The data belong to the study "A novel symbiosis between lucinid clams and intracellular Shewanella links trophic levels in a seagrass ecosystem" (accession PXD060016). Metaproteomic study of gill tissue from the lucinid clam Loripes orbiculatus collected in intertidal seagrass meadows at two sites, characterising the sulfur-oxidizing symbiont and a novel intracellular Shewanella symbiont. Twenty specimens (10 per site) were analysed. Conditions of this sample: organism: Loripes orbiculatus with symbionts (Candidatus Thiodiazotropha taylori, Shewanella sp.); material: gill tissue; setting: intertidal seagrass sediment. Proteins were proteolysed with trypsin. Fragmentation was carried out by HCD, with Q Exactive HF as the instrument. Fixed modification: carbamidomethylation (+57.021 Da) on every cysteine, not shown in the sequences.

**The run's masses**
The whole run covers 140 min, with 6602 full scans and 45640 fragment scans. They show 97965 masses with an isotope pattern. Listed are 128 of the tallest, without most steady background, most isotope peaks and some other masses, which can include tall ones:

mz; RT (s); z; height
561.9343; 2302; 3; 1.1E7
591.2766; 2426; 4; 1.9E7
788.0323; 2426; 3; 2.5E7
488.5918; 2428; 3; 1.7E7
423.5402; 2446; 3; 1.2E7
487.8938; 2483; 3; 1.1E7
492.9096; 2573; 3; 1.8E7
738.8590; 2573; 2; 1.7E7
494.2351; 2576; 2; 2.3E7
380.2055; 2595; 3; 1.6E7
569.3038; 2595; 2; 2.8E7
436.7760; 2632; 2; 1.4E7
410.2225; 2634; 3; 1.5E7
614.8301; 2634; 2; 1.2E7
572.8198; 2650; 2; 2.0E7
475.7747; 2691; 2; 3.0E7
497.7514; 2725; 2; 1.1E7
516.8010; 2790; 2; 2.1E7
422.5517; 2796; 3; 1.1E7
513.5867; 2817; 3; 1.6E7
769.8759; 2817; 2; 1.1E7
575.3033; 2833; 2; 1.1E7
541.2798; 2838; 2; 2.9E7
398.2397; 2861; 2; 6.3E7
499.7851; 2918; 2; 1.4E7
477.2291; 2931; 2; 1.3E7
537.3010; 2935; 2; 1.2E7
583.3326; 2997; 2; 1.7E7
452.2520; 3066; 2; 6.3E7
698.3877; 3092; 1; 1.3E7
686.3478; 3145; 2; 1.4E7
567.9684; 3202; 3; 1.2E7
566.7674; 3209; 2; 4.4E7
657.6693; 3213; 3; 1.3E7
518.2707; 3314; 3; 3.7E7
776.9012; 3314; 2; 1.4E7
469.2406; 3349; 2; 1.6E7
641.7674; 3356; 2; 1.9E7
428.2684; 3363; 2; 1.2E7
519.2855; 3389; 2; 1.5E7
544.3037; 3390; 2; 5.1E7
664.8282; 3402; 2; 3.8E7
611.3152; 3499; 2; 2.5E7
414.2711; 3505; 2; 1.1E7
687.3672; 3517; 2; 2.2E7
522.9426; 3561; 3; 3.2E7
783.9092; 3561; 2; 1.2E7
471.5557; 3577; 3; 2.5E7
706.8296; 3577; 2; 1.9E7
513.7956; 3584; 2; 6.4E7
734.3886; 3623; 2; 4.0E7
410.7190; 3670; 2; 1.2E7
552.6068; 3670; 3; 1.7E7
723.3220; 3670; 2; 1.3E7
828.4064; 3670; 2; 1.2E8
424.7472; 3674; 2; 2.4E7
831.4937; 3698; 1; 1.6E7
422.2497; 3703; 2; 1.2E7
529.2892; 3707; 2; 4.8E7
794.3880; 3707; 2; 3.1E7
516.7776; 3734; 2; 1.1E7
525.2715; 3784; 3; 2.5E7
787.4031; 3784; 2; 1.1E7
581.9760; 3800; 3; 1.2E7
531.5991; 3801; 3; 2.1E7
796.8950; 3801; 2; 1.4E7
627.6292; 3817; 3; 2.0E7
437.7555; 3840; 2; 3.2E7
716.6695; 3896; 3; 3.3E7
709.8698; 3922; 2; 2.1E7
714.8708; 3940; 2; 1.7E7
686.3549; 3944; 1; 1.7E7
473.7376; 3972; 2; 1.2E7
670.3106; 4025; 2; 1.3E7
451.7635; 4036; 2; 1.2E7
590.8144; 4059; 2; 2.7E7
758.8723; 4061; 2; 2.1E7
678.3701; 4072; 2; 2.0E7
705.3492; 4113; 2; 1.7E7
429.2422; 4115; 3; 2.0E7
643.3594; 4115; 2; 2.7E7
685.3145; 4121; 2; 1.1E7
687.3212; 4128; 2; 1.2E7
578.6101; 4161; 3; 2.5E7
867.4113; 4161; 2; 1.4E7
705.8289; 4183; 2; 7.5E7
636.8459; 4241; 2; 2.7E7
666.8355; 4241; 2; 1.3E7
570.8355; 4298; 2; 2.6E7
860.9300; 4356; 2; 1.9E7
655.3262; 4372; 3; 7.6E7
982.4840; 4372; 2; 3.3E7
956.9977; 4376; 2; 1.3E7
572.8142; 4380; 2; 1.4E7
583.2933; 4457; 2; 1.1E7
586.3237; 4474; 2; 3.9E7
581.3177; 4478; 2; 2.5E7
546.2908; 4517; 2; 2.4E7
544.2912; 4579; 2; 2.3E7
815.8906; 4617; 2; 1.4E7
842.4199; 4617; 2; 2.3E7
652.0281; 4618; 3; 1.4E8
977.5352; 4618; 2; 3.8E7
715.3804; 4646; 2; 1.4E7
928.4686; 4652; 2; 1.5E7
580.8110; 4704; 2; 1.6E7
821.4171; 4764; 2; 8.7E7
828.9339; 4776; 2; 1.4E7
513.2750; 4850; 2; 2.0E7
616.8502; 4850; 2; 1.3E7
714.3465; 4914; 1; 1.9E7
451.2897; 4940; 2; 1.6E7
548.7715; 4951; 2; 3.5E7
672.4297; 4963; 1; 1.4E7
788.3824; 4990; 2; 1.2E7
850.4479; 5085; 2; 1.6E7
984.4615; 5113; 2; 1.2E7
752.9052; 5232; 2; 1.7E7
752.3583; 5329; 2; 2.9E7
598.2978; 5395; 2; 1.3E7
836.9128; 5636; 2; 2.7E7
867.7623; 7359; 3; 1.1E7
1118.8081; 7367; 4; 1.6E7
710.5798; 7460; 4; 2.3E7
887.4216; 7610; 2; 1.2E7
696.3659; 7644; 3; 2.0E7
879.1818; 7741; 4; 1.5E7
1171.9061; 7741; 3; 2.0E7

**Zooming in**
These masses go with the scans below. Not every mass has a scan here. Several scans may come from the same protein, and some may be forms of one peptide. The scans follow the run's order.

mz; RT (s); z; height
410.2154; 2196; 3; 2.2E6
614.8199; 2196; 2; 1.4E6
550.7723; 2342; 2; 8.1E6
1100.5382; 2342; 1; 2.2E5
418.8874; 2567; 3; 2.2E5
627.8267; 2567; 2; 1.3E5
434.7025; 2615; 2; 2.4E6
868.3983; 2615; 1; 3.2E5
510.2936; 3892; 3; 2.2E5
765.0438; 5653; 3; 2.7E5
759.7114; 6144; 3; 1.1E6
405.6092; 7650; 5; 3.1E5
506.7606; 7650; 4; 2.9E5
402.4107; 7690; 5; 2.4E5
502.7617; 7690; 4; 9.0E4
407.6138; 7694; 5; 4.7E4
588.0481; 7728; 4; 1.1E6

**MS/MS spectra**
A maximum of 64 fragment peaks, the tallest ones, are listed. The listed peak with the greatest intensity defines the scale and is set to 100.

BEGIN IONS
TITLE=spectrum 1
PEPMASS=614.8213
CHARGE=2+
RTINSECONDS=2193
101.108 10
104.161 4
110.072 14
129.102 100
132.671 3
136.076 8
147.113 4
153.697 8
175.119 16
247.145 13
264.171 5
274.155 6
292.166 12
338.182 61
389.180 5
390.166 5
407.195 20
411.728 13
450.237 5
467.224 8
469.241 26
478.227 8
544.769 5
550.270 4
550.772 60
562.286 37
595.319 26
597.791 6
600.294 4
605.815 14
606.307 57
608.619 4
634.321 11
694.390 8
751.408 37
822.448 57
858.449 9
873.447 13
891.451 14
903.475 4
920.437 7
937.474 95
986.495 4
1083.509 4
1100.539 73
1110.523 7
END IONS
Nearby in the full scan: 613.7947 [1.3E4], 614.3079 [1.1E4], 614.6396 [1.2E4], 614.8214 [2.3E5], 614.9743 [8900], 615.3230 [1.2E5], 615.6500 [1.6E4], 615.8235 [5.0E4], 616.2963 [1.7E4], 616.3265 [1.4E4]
Putative peptide: KYDAGVKEYR, confident, 99%
Protein: Ribulose bisphosphate carboxylase large chain (cbbL, A0A944M9Q7, Candidatus Thiodiazotropha)
Assigned peaks:
y1	175.119
y2	338.182
y3	467.224
y4	595.319
y5	694.390
y6	751.408
y7	822.448
y7^2	411.728
y8	937.474
y8^2	469.241
y9	1100.539
y9^2	550.772
b2	292.166
b3	407.195
b4	478.227
b6	634.321
b8	891.451
y8-NH3	920.437
y9-NH3	1083.509
b2-H2O	274.155
b3-H2O	389.180
b3-NH3	390.166
b8-H2O	873.447
a1	101.108
a2	264.171
a4	450.237
prec-H2O^2	605.815
prec-NH3^2	606.307
imm Y	136.076

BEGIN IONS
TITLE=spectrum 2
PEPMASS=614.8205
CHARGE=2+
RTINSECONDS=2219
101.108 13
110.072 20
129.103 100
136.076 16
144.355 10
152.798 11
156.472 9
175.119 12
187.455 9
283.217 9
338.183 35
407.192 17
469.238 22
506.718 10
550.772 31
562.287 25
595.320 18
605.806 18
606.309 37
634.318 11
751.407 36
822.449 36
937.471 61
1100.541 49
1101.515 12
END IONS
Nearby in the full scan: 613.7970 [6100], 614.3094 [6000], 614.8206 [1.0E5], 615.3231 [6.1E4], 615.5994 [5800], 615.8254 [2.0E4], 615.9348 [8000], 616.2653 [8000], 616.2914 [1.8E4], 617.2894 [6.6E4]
The same precursor as scan 1 and at about the same time. Shared peaks include scan 1's y2, y4, y6, y7, y8, y8^2, y9 and y9^2.
Putative peptide: KYDAGVKEYR, confident, 99%
Protein: Ribulose bisphosphate carboxylase large chain (cbbL, A0A944M9Q7, Candidatus Thiodiazotropha)
Assigned peaks:
y1	175.119
y2	338.183
y4	595.320
y6	751.407
y7	822.449
y8	937.471
y8^2	469.238
y9	1100.541
y9^2	550.772
b3	407.192
b6	634.318
a1	101.108
prec-H2O^2	605.806
prec-NH3^2	606.309
imm Y	136.076

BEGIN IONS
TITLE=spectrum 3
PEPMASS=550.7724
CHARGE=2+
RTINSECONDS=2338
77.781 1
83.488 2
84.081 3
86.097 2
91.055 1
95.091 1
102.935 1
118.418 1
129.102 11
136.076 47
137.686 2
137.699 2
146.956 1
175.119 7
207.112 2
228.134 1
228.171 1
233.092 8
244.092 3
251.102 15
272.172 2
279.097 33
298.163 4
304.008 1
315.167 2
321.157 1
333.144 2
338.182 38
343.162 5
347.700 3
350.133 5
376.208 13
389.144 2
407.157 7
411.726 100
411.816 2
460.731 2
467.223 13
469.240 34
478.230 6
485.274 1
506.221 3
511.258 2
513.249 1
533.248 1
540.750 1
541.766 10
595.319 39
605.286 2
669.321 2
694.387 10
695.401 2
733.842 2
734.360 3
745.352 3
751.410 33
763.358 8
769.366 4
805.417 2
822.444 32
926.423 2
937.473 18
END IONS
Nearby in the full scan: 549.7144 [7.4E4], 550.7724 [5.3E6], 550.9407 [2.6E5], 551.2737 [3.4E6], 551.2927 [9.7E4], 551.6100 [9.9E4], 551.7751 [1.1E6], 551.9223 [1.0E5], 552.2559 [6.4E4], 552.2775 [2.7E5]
Against scan 2, this peptide measures about 128.10 Da lighter. Recurring here: that scan's y1, y2, y4, y6, y7, y8 and y8^2. Moved by the same mass: scan 2's b3 to 279.097 (b2 here), b6 to 506.221 (b5 here).
Putative peptide: YDAGVKEYR, confident, 99%
Protein: Ribulose bisphosphate carboxylase large chain (cbbL, A0A944M9Q7, Candidatus Thiodiazotropha)
Assigned peaks:
y1	175.119
y2	338.182
y3	467.223
y4	595.319
y4^2	298.163
y5	694.387
y5^2	347.700
y6	751.410
y6^2	376.208
y7	822.444
y7^2	411.726
y8	937.473
y8^2	469.240
b2	279.097
b3	350.133
b4	407.157
b5	506.221
b7	763.358
b8	926.423
y2-NH3	321.157
y7-NH3	805.417
y8-NH3^2	460.731
b4-H2O	389.144
b7-H2O	745.352
a2	251.102
a5	478.230
prec-H2O^2	541.766
internal AGV	228.134
internal VK	228.171
internal DAG	244.092
internal DAGV	343.162
imm K-NH3	84.081
imm Y	136.076

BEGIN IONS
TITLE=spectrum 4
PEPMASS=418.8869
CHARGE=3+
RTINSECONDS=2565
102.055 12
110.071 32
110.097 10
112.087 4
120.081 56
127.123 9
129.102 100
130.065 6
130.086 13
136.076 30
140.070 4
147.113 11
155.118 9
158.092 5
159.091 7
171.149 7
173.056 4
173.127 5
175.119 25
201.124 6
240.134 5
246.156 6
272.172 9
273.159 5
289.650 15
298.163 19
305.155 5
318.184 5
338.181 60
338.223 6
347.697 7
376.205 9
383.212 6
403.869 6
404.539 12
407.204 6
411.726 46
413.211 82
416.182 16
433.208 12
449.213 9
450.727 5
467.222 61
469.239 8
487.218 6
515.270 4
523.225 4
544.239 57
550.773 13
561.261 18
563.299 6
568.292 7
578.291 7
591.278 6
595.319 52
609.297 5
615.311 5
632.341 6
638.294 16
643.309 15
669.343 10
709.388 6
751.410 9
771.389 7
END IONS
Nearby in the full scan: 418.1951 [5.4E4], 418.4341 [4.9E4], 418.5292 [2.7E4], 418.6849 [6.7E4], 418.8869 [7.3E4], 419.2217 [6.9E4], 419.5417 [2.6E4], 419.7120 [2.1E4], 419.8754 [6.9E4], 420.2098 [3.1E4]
Compared with scan 1, this peptide measures about 26.01 Da heavier. Shared peaks include scan 1's y1, y2, y3, y4, y6, y7^2, y8^2 and y9^2. Shifted by that mass: that scan's b2 to 318.184, b3 to 433.208.
Putative peptide: [Delta:H(2)C(2)]-KYDAGVKEYR, fairly confident, 90%
Protein: Ribulose bisphosphate carboxylase large chain (cbbL, A0A944M9Q7, Candidatus Thiodiazotropha)
Assigned peaks:
y1	175.119
y2	338.181
y3	467.222
y4	595.319
y4^2	298.163
y5^2	347.697
y6	751.410
y6^2	376.205
y7^2	411.726
y8^2	469.239
y9^2	550.773
b1	155.118
b2	318.184
b3	433.208
b5	561.261
y1-NH3	158.092
y3-H2O	449.213
y4-NH3	578.291
y4-NH3^2	289.650
b3-NH3	416.182
b4-NH3	487.218
b5-NH3	544.239
b6-NH3	643.309
b8-NH3^2	450.727
a1	127.123
prec-NH3^3	413.211
imm E	102.055
imm R-NH3	112.087
imm Y	136.076

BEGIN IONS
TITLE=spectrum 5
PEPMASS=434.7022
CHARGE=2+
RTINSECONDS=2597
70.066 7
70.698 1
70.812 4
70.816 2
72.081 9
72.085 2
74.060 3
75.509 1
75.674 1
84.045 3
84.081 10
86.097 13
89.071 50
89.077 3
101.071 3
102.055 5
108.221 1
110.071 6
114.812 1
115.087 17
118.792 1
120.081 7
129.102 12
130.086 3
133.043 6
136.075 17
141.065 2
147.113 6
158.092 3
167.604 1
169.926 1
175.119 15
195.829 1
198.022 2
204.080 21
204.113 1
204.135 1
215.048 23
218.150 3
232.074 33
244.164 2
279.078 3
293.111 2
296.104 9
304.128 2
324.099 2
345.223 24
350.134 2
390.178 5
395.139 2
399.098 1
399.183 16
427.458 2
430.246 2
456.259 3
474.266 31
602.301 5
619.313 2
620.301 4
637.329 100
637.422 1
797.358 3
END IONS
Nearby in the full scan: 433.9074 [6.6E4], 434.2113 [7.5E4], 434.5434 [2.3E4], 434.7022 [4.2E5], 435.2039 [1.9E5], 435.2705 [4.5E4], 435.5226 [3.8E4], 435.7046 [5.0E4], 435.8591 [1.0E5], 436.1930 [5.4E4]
Putative peptide: ACYEGLR, fairly confident, 95%
Protein: Ribulose bisphosphate carboxylase large chain (cbbL, A0A944M9Q7, Candidatus Thiodiazotropha)
Assigned peaks:
y1	175.119
y3	345.223
y4	474.266
y5	637.329
y6	797.358
y6^2	399.183
b2	232.074
b3	395.139
y1-NH3	158.092
y4-H2O	456.259
y5-H2O	619.313
y5-NH3	620.301
y6-H2O^2	390.178
a2	204.080
internal YE	293.111
internal CY-CO	296.104
internal CY	324.099
internal YEG	350.134
imm E-H2O	84.045
imm L/I	86.097
imm E	102.055
imm C(cam)	133.043
imm Y	136.075

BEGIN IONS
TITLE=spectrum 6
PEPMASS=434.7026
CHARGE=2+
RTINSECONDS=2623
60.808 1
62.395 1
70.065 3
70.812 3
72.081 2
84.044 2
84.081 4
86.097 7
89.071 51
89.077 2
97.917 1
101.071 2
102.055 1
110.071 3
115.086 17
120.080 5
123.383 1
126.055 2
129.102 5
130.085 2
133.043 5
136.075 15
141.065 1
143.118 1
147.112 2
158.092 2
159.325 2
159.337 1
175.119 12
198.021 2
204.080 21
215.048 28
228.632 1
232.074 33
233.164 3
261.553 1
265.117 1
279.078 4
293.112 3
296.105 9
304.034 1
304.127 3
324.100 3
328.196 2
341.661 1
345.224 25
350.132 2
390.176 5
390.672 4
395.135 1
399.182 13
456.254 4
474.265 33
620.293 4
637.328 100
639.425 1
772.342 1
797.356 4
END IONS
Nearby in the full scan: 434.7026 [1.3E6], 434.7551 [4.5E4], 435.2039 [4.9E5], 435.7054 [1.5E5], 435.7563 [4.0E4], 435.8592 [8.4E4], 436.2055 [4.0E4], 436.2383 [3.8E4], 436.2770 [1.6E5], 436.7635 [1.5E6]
Same precursor as scan 5 and at about the same time. The peaks in common include that scan's b2, b3, y1, y3, y4, y5, y6 and y6^2.
Putative peptide: ACYEGLR, fairly confident, 95%
Protein: Ribulose bisphosphate carboxylase large chain (cbbL, A0A944M9Q7, Candidatus Thiodiazotropha)
Assigned peaks:
y1	175.119
y3	345.224
y4	474.265
y5	637.328
y6	797.356
y6^2	399.182
b2	232.074
b3	395.135
y1-NH3	158.092
y3-NH3	328.196
y4-H2O	456.254
y4-H2O^2	228.632
y6-H2O^2	390.176
y6-NH3^2	390.672
a2	204.080
internal YE-CO	265.117
internal YE	293.112
internal CY-CO	296.105
internal CY	324.100
internal YEG	350.132
imm E-H2O	84.044
imm L/I	86.097
imm E	102.055
imm C(cam)	133.043
imm Y	136.075

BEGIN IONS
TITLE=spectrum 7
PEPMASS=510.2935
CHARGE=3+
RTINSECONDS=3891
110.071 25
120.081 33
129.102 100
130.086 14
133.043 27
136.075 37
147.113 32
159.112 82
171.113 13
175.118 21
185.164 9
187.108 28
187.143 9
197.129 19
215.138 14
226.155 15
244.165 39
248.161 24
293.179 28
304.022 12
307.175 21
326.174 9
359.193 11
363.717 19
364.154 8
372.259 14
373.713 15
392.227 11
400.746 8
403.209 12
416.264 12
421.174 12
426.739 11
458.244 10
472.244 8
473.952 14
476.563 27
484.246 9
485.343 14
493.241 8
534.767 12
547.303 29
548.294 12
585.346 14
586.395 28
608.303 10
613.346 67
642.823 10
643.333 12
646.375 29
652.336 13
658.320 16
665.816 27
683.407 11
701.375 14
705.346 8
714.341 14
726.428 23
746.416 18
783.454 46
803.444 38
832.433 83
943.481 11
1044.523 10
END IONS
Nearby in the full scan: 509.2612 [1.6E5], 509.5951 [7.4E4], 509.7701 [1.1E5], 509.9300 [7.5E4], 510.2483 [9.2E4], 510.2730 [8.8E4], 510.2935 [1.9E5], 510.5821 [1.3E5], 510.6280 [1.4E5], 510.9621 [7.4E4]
Putative peptide: [Delta:H(2)C(2)]-YGRPLLGCTIKPK, tentative, 50%; or none of these, tentative, 50%
Protein: Ribulose bisphosphate carboxylase large chain (cbbL, A0A944M9Q7, Candidatus Thiodiazotropha), if the peptide is right
Assigned peaks:
y1	147.113
y2	244.165
y3	372.259
y4	485.343
y5	586.395
y6	746.416
y6^2	373.713
y7	803.444
b3	403.209
b5	613.346
b5^2	307.175
b6	726.428
b6^2	363.717
b7	783.454
b7^2	392.227
b8	943.481
b8^2	472.244
b9	1044.523
y1-H2O	129.102
y1-NH3	130.086
y2-H2O	226.155
a5	585.346
imm C(cam)	133.043
imm Y	136.075

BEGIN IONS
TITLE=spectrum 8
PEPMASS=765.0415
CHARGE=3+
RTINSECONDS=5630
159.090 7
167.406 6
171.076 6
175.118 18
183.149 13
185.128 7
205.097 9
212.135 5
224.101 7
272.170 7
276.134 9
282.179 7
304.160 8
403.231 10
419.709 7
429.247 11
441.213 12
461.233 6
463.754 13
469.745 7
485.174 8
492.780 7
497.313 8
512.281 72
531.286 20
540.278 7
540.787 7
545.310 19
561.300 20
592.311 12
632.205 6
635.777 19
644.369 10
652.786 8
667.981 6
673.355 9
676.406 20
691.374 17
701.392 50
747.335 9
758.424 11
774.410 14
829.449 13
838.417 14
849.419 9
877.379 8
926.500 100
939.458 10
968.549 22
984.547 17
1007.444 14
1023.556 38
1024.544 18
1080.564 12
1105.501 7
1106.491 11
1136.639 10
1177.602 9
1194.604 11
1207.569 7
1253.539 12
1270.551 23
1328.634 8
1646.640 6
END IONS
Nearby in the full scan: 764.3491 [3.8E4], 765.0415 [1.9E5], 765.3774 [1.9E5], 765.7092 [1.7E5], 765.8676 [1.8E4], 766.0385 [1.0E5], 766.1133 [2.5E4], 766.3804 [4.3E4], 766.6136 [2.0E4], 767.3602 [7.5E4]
Putative peptide: FPLAYVM[Oxidation]TCNGPPHGIQSER as its M+3 isotope, tentative, 45%; or FPLAYVMTCNGPP[Oxidation]HGIQSER as its M+3 isotope, doubtful, 5%; or none of these, tentative, 50%
Protein: Ribulose bisphosphate carboxylase large chain (cbbL, A0A944M9Q7, Candidatus Thiodiazotropha), if the peptide is right
Assigned peaks, taking the likeliest candidate:
y1	175.118
y2	304.160
b4	429.247
b5	592.311
b6	691.374
b7	838.417
b8	939.458
b11	1270.551
b7-CH4SO	774.410
b11-NH3	1253.539

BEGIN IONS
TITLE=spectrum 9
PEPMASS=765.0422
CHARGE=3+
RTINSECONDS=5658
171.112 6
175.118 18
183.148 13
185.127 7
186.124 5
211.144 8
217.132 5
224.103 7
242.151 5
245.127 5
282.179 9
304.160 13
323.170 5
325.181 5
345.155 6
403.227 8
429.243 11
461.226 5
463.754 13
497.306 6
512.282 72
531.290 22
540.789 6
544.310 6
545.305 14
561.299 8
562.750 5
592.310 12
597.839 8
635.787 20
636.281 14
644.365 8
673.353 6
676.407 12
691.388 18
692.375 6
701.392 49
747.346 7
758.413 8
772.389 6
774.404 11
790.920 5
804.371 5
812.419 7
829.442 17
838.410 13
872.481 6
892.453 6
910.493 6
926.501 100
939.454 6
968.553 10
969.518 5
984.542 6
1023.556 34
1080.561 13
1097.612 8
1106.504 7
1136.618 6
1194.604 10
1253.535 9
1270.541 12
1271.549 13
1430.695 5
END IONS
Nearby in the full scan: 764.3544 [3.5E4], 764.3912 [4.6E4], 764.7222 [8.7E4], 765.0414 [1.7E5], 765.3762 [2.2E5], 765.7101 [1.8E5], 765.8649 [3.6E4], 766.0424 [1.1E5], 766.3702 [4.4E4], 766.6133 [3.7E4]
Putative peptide: FPLAYVM[Oxidation]TCNGPPHGIQSER as its M+3 isotope, tentative, 40%; or FPLAYVM[Oxidation]TCN[Deamidated]GPPHGIQSER as its M+2 isotope, doubtful, 5%; or none of these, tentative, 55%
Protein: Ribulose bisphosphate carboxylase large chain (cbbL, A0A944M9Q7, Candidatus Thiodiazotropha), if the peptide is right
Assigned peaks, taking the likeliest candidate:
y1	175.118
y2	304.160
b2	245.127
b4	429.243
b5	592.310
b6	691.388
b7	838.410
b8	939.454
b11	1270.541
b11-NH3	1253.535
a2	217.132
b11 iso1	1271.549

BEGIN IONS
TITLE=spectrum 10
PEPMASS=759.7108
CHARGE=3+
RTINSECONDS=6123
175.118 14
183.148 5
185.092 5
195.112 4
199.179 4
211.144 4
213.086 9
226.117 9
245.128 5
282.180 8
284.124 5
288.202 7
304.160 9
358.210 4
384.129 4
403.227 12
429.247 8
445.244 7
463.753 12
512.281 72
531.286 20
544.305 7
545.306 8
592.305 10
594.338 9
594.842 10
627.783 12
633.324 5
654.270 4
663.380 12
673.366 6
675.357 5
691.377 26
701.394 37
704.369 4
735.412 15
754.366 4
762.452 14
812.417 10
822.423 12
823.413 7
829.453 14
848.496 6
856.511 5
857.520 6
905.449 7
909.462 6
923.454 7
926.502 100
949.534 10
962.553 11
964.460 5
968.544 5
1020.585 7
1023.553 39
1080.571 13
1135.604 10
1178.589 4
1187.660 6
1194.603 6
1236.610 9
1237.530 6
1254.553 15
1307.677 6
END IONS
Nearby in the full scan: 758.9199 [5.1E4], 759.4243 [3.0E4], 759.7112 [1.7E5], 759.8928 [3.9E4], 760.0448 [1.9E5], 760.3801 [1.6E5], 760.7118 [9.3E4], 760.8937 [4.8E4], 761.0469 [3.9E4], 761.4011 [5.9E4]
Putative peptide: FPLAYVMTCNGPPHGIQSER as its M+3 isotope, fairly confident, 85%; or none of these, doubtful, 15%
Protein: Ribulose bisphosphate carboxylase large chain (cbbL, A0A944M9Q7, Candidatus Thiodiazotropha)
Assigned peaks:
y1	175.118
y2	304.160
b2	245.128
b3	358.210
b4	429.247
b5	592.305
b6	691.377
b7	822.423
b8	923.454
b11	1254.553
b6-H2O	673.366
b8-H2O	905.449
b11-NH3	1237.530
a6	663.380

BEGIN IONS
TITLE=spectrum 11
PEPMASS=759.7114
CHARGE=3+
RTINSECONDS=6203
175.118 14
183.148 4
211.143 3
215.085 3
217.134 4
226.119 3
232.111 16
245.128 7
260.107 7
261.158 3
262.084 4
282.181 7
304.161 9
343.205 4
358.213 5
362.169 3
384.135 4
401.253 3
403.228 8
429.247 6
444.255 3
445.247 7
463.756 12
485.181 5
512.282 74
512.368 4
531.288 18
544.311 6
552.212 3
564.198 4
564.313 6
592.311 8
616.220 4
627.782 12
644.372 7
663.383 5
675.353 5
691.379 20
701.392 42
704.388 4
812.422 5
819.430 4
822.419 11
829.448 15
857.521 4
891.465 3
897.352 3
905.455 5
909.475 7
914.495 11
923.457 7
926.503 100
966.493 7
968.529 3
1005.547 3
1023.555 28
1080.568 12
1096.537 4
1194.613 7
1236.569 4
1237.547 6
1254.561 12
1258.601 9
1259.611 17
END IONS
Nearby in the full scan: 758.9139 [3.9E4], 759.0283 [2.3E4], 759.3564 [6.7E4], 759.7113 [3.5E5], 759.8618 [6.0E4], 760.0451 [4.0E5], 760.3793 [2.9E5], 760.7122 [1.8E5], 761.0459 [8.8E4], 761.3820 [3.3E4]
Putative peptide: FPLAYVMTCNGPPHGIQSER as its M+3 isotope, fairly confident, 85%; or none of these, doubtful, 15%
Protein: Ribulose bisphosphate carboxylase large chain (cbbL, A0A944M9Q7, Candidatus Thiodiazotropha)
Assigned peaks:
y1	175.118
y2	304.161
b2	245.128
b3	358.213
b4	429.247
b5	592.311
b6	691.379
b7	822.419
b11	1254.561
b8-H2O	905.455
a2	217.134
a4	401.253
a5	564.313
a6	663.383

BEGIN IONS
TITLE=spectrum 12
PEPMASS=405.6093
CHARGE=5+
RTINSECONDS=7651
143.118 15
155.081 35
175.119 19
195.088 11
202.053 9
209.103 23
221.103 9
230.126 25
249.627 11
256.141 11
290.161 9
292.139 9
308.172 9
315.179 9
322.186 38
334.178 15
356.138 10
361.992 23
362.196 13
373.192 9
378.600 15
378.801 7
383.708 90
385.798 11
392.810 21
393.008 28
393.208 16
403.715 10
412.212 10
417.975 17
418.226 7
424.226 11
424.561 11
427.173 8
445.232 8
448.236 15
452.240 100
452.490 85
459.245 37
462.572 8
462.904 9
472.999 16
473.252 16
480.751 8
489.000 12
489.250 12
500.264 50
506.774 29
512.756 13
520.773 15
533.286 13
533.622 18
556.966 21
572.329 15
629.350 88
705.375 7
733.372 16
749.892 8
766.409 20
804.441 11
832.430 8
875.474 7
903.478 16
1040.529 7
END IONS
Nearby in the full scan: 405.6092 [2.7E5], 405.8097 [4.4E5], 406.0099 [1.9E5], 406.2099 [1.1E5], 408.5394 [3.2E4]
Putative peptide: AM[Oxidation]HAVLDRNPHHGIHFR, confident, 98%
Protein: Ribulose bisphosphate carboxylase large chain (cbbL, A0A944M9Q7, Candidatus Thiodiazotropha)
Assigned peaks:
y1	175.119
y2	322.186
y3	459.245
y3^2	230.126
y4	572.329
y5	629.350
y5^2	315.179
y6	766.409
y6^2	383.708
y6^3	256.141
y7^2	452.240
y8^3	334.178
y10^3	424.226
y11^3	462.572
y12^2	749.892
y12^3	500.264
y13^3	533.286
y14^3	556.966
y15^5	361.992
b3	356.138
b4	427.173
b9^2	512.756
b2-CH4SO	155.081
b3-CH4SO	292.139
prec-CH4SO^5	392.810
internal HG	195.088
internal HA	209.103
internal HAV	308.172
internal HHGI	445.232
y15^5 iso1	362.196
prec-CH4SO^5 iso1	393.008
prec-CH4SO^5 iso2	393.208
y10^3 iso1	424.561
y11^3 iso1	462.904
y13^3 iso1	533.622

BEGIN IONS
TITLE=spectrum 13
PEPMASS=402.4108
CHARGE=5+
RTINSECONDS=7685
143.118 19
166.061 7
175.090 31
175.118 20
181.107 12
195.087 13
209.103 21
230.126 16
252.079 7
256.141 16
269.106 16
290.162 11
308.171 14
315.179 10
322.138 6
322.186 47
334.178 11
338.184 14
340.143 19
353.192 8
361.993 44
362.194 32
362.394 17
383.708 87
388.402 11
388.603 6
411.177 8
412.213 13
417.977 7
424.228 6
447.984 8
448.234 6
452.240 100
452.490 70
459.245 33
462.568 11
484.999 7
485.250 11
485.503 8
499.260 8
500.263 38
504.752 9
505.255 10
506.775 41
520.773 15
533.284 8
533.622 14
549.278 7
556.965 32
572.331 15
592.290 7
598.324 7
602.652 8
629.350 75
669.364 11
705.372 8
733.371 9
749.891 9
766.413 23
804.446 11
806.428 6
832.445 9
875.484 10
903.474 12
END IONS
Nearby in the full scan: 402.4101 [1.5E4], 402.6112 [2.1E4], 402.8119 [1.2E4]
Compared with scan 12, the neutral mass is about 15.99 Da lighter. Shared peaks include that scan's y8^3, y10^3, y11^3, y12^2, y12^3, y13^3, y14^3 and y15^5. Shifted by that mass, divided by the ion's charge: that scan's b3 to 340.143, b4 to 411.177, b9^2 to 504.752.
Putative peptide: AMHAVLDRNPHHGIHFR, confident, 99%
Protein: Ribulose bisphosphate carboxylase large chain (cbbL, A0A944M9Q7, Candidatus Thiodiazotropha)
Assigned peaks:
y1	175.118
y2	322.186
y3	459.245
y3^2	230.126
y4	572.331
y5	629.350
y5^2	315.179
y6	766.413
y6^2	383.708
y6^3	256.141
y7	903.474
y7^2	452.240
y8^3	334.178
y10^3	424.228
y11^3	462.568
y12^2	749.891
y12^3	500.263
y13^3	533.284
y14^3	556.965
y15^3	602.652
y15^5	361.993
b3	340.143
b4	411.177
b9^2	504.752
y9-NH3^2	549.278
a2	175.090
internal HA-CO	181.107
internal HG	195.087
internal HA	209.103
internal MH	269.106
internal HAV	308.171
internal LDRN	499.260
y15^5 iso1	362.194
y15^5 iso2	362.394
b9^2 iso1	505.255
y13^3 iso1	533.622

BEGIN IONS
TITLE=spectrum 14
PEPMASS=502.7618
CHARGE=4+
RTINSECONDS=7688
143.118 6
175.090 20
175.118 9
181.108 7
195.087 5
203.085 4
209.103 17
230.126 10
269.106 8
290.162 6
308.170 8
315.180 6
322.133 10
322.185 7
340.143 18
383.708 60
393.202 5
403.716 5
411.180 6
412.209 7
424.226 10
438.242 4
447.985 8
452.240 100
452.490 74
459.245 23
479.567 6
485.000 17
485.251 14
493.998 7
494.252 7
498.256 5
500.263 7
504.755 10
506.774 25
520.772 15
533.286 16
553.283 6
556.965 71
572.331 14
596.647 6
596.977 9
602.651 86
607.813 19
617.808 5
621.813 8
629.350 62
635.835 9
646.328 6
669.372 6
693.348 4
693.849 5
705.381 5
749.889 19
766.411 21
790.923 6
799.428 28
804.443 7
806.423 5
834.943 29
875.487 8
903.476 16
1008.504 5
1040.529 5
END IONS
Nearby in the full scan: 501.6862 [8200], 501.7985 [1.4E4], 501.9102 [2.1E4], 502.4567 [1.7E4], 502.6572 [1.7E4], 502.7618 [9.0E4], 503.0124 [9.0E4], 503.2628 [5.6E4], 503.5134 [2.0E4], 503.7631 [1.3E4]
The same neutral mass as scan 13, at another charge and at about the same time. Shared peaks include that scan's y7, y7^2, y10^3, y12^2, y12^3, y13^3, y14^3 and y15^3.
Putative peptide: AMHAVLDRNPHHGIHFR, confident, 99%
Protein: Ribulose bisphosphate carboxylase large chain (cbbL, A0A944M9Q7, Candidatus Thiodiazotropha)
Assigned peaks:
y1	175.118
y2	322.185
y3	459.245
y3^2	230.126
y4	572.331
y5	629.350
y5^2	315.180
y6	766.411
y6^2	383.708
y7	903.476
y7^2	452.240
y10^2	635.835
y10^3	424.226
y11^2	693.348
y12^2	749.889
y12^3	500.263
y13^2	799.428
y13^3	533.286
y14^2	834.943
y14^3	556.965
y15^3	602.651
y16^3	646.328
y16^4	485.000
b2	203.085
b3	340.143
b4	411.180
b9	1008.504
b9^2	504.755
b10^2	553.283
b11^2	621.813
b13^3	479.567
b3-H2O	322.133
a2	175.090
prec-H2O^4	498.256
internal HA-CO	181.108
internal HG	195.087
internal HA	209.103
internal MH	269.106
internal HAV	308.170
y16^4 iso1	485.251
y11^2 iso1	693.849

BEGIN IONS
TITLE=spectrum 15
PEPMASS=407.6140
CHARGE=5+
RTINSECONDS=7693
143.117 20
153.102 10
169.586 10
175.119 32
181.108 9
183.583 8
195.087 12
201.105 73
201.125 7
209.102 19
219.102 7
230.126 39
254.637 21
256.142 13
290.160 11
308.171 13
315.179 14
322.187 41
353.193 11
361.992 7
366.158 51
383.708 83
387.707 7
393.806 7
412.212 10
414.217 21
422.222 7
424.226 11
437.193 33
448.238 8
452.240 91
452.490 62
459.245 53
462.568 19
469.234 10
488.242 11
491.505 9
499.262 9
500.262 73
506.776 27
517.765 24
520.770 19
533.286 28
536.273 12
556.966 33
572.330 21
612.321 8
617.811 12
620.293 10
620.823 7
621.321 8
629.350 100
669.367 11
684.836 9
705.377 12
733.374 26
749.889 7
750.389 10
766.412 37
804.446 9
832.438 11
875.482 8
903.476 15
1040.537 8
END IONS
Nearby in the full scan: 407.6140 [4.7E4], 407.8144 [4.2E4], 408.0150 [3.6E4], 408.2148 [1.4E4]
Against scan 14, this peptide measures about 26.02 Da heavier. Recurring here: scan 14's y6^2, y7, y7^2, y10^3, y12^2, y12^3, y13^3 and y14^3. Moved by the same mass, divided by the ion's charge: scan 14's b3 to 366.158, b4 to 437.193, b9^2 to 517.765, b13^3 to 488.242.
Putative peptide: [Delta:H(2)C(2)]-AMHAVLDRNPHHGIHFR, fairly confident, 90%
Protein: Ribulose bisphosphate carboxylase large chain (cbbL, A0A944M9Q7, Candidatus Thiodiazotropha)
Assigned peaks:
y1	175.119
y2	322.187
y3	459.245
y3^2	230.126
y4	572.330
y5	629.350
y5^2	315.179
y6	766.412
y6^2	383.708
y6^3	256.142
y7	903.476
y7^2	452.240
y10^3	424.226
y11^3	462.568
y12^2	749.889
y12^3	500.262
y13^3	533.286
y14^3	556.966
y15^5	361.992
b3	366.158
b3^2	183.583
b4	437.193
b4^2	219.102
b9^2	517.765
b12^3	469.234
b13^3	488.242
y5-NH3	612.321
y11-NH3^2	684.836
a2	201.105
internal HA-CO	181.108
internal HG	195.087
internal HA	209.102
internal HAV	308.171
internal LDRN	499.262
y12^2 iso1	750.389

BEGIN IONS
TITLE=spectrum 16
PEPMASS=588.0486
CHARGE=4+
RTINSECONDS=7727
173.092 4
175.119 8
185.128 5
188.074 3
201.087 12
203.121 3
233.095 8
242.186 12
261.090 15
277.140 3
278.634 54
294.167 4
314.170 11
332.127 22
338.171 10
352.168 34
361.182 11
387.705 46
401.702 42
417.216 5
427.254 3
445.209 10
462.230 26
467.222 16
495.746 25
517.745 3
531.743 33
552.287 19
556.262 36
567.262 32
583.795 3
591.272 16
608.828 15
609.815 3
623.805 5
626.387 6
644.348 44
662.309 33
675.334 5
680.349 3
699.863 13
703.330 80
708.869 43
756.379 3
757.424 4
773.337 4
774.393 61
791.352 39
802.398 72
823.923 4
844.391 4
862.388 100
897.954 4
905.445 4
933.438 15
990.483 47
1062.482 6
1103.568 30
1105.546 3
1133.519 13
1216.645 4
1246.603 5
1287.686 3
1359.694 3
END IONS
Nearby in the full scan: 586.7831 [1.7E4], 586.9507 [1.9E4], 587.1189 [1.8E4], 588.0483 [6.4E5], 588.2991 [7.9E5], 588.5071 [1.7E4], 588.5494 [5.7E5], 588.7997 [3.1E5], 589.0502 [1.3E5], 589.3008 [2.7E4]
Putative peptide: ERFNYVVEAIHKAEAETGER as its M+1 isotope, fairly confident, 85%; or none of these, doubtful, 15%
Protein: Ribulose bisphosphate carboxylase large chain (cbbL, A0A944M9Q7, Candidatus Thiodiazotropha)
Assigned peaks:
y1	175.119
y3	361.182
y4	462.230
y5	591.272
y6	662.309
y7	791.352
y8	862.388
y9	990.483
y9^2	495.746
y7-H2O	773.337
internal EAI	314.170

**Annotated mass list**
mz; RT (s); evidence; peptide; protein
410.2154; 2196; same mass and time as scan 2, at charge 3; KYDAGVKEYR; cbbL
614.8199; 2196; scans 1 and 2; KYDAGVKEYR; cbbL
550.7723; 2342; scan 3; YDAGVKEYR; cbbL
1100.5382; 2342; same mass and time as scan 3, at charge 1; YDAGVKEYR; cbbL
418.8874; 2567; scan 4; [Delta:H(2)C(2)]-KYDAGVKEYR; cbbL
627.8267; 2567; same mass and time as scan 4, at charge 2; [Delta:H(2)C(2)]-KYDAGVKEYR; cbbL
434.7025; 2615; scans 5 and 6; ACYEGLR; cbbL
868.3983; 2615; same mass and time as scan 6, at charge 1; ACYEGLR; cbbL
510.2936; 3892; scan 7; [Delta:H(2)C(2)]-YGRPLLGCTIKPK (uncertain); cbbL, if the peptide is right
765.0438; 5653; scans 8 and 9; FPLAYVM[Oxidation]TCNGPPHGIQSER as its M+3 isotope (only a guess); cbbL, if the peptide is right
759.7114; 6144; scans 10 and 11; FPLAYVMTCNGPPHGIQSER as its M+3 isotope; cbbL
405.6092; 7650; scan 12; AM[Oxidation]HAVLDRNPHHGIHFR; cbbL
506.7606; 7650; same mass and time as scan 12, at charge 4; AM[Oxidation]HAVLDRNPHHGIHFR; cbbL
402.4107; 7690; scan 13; AMHAVLDRNPHHGIHFR; cbbL
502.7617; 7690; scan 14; AMHAVLDRNPHHGIHFR; cbbL
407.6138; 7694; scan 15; [Delta:H(2)C(2)]-AMHAVLDRNPHHGIHFR; cbbL
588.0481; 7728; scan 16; ERFNYVVEAIHKAEAETGER as its M+1 isotope; cbbL

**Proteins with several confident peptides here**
- Scans 1, 2, 3, 4, 5, 6, 10, 11, 12, 13, 14, 15 and 16: 6 peptides of Ribulose bisphosphate carboxylase large chain (cbbL, A0A944M9Q7, Candidatus Thiodiazotropha). These scans cover residues 4-13, 132-151, 180-186, 208-227 and 288-304 of its 472 residues. Scans 7, 8 and 9 may belong here too.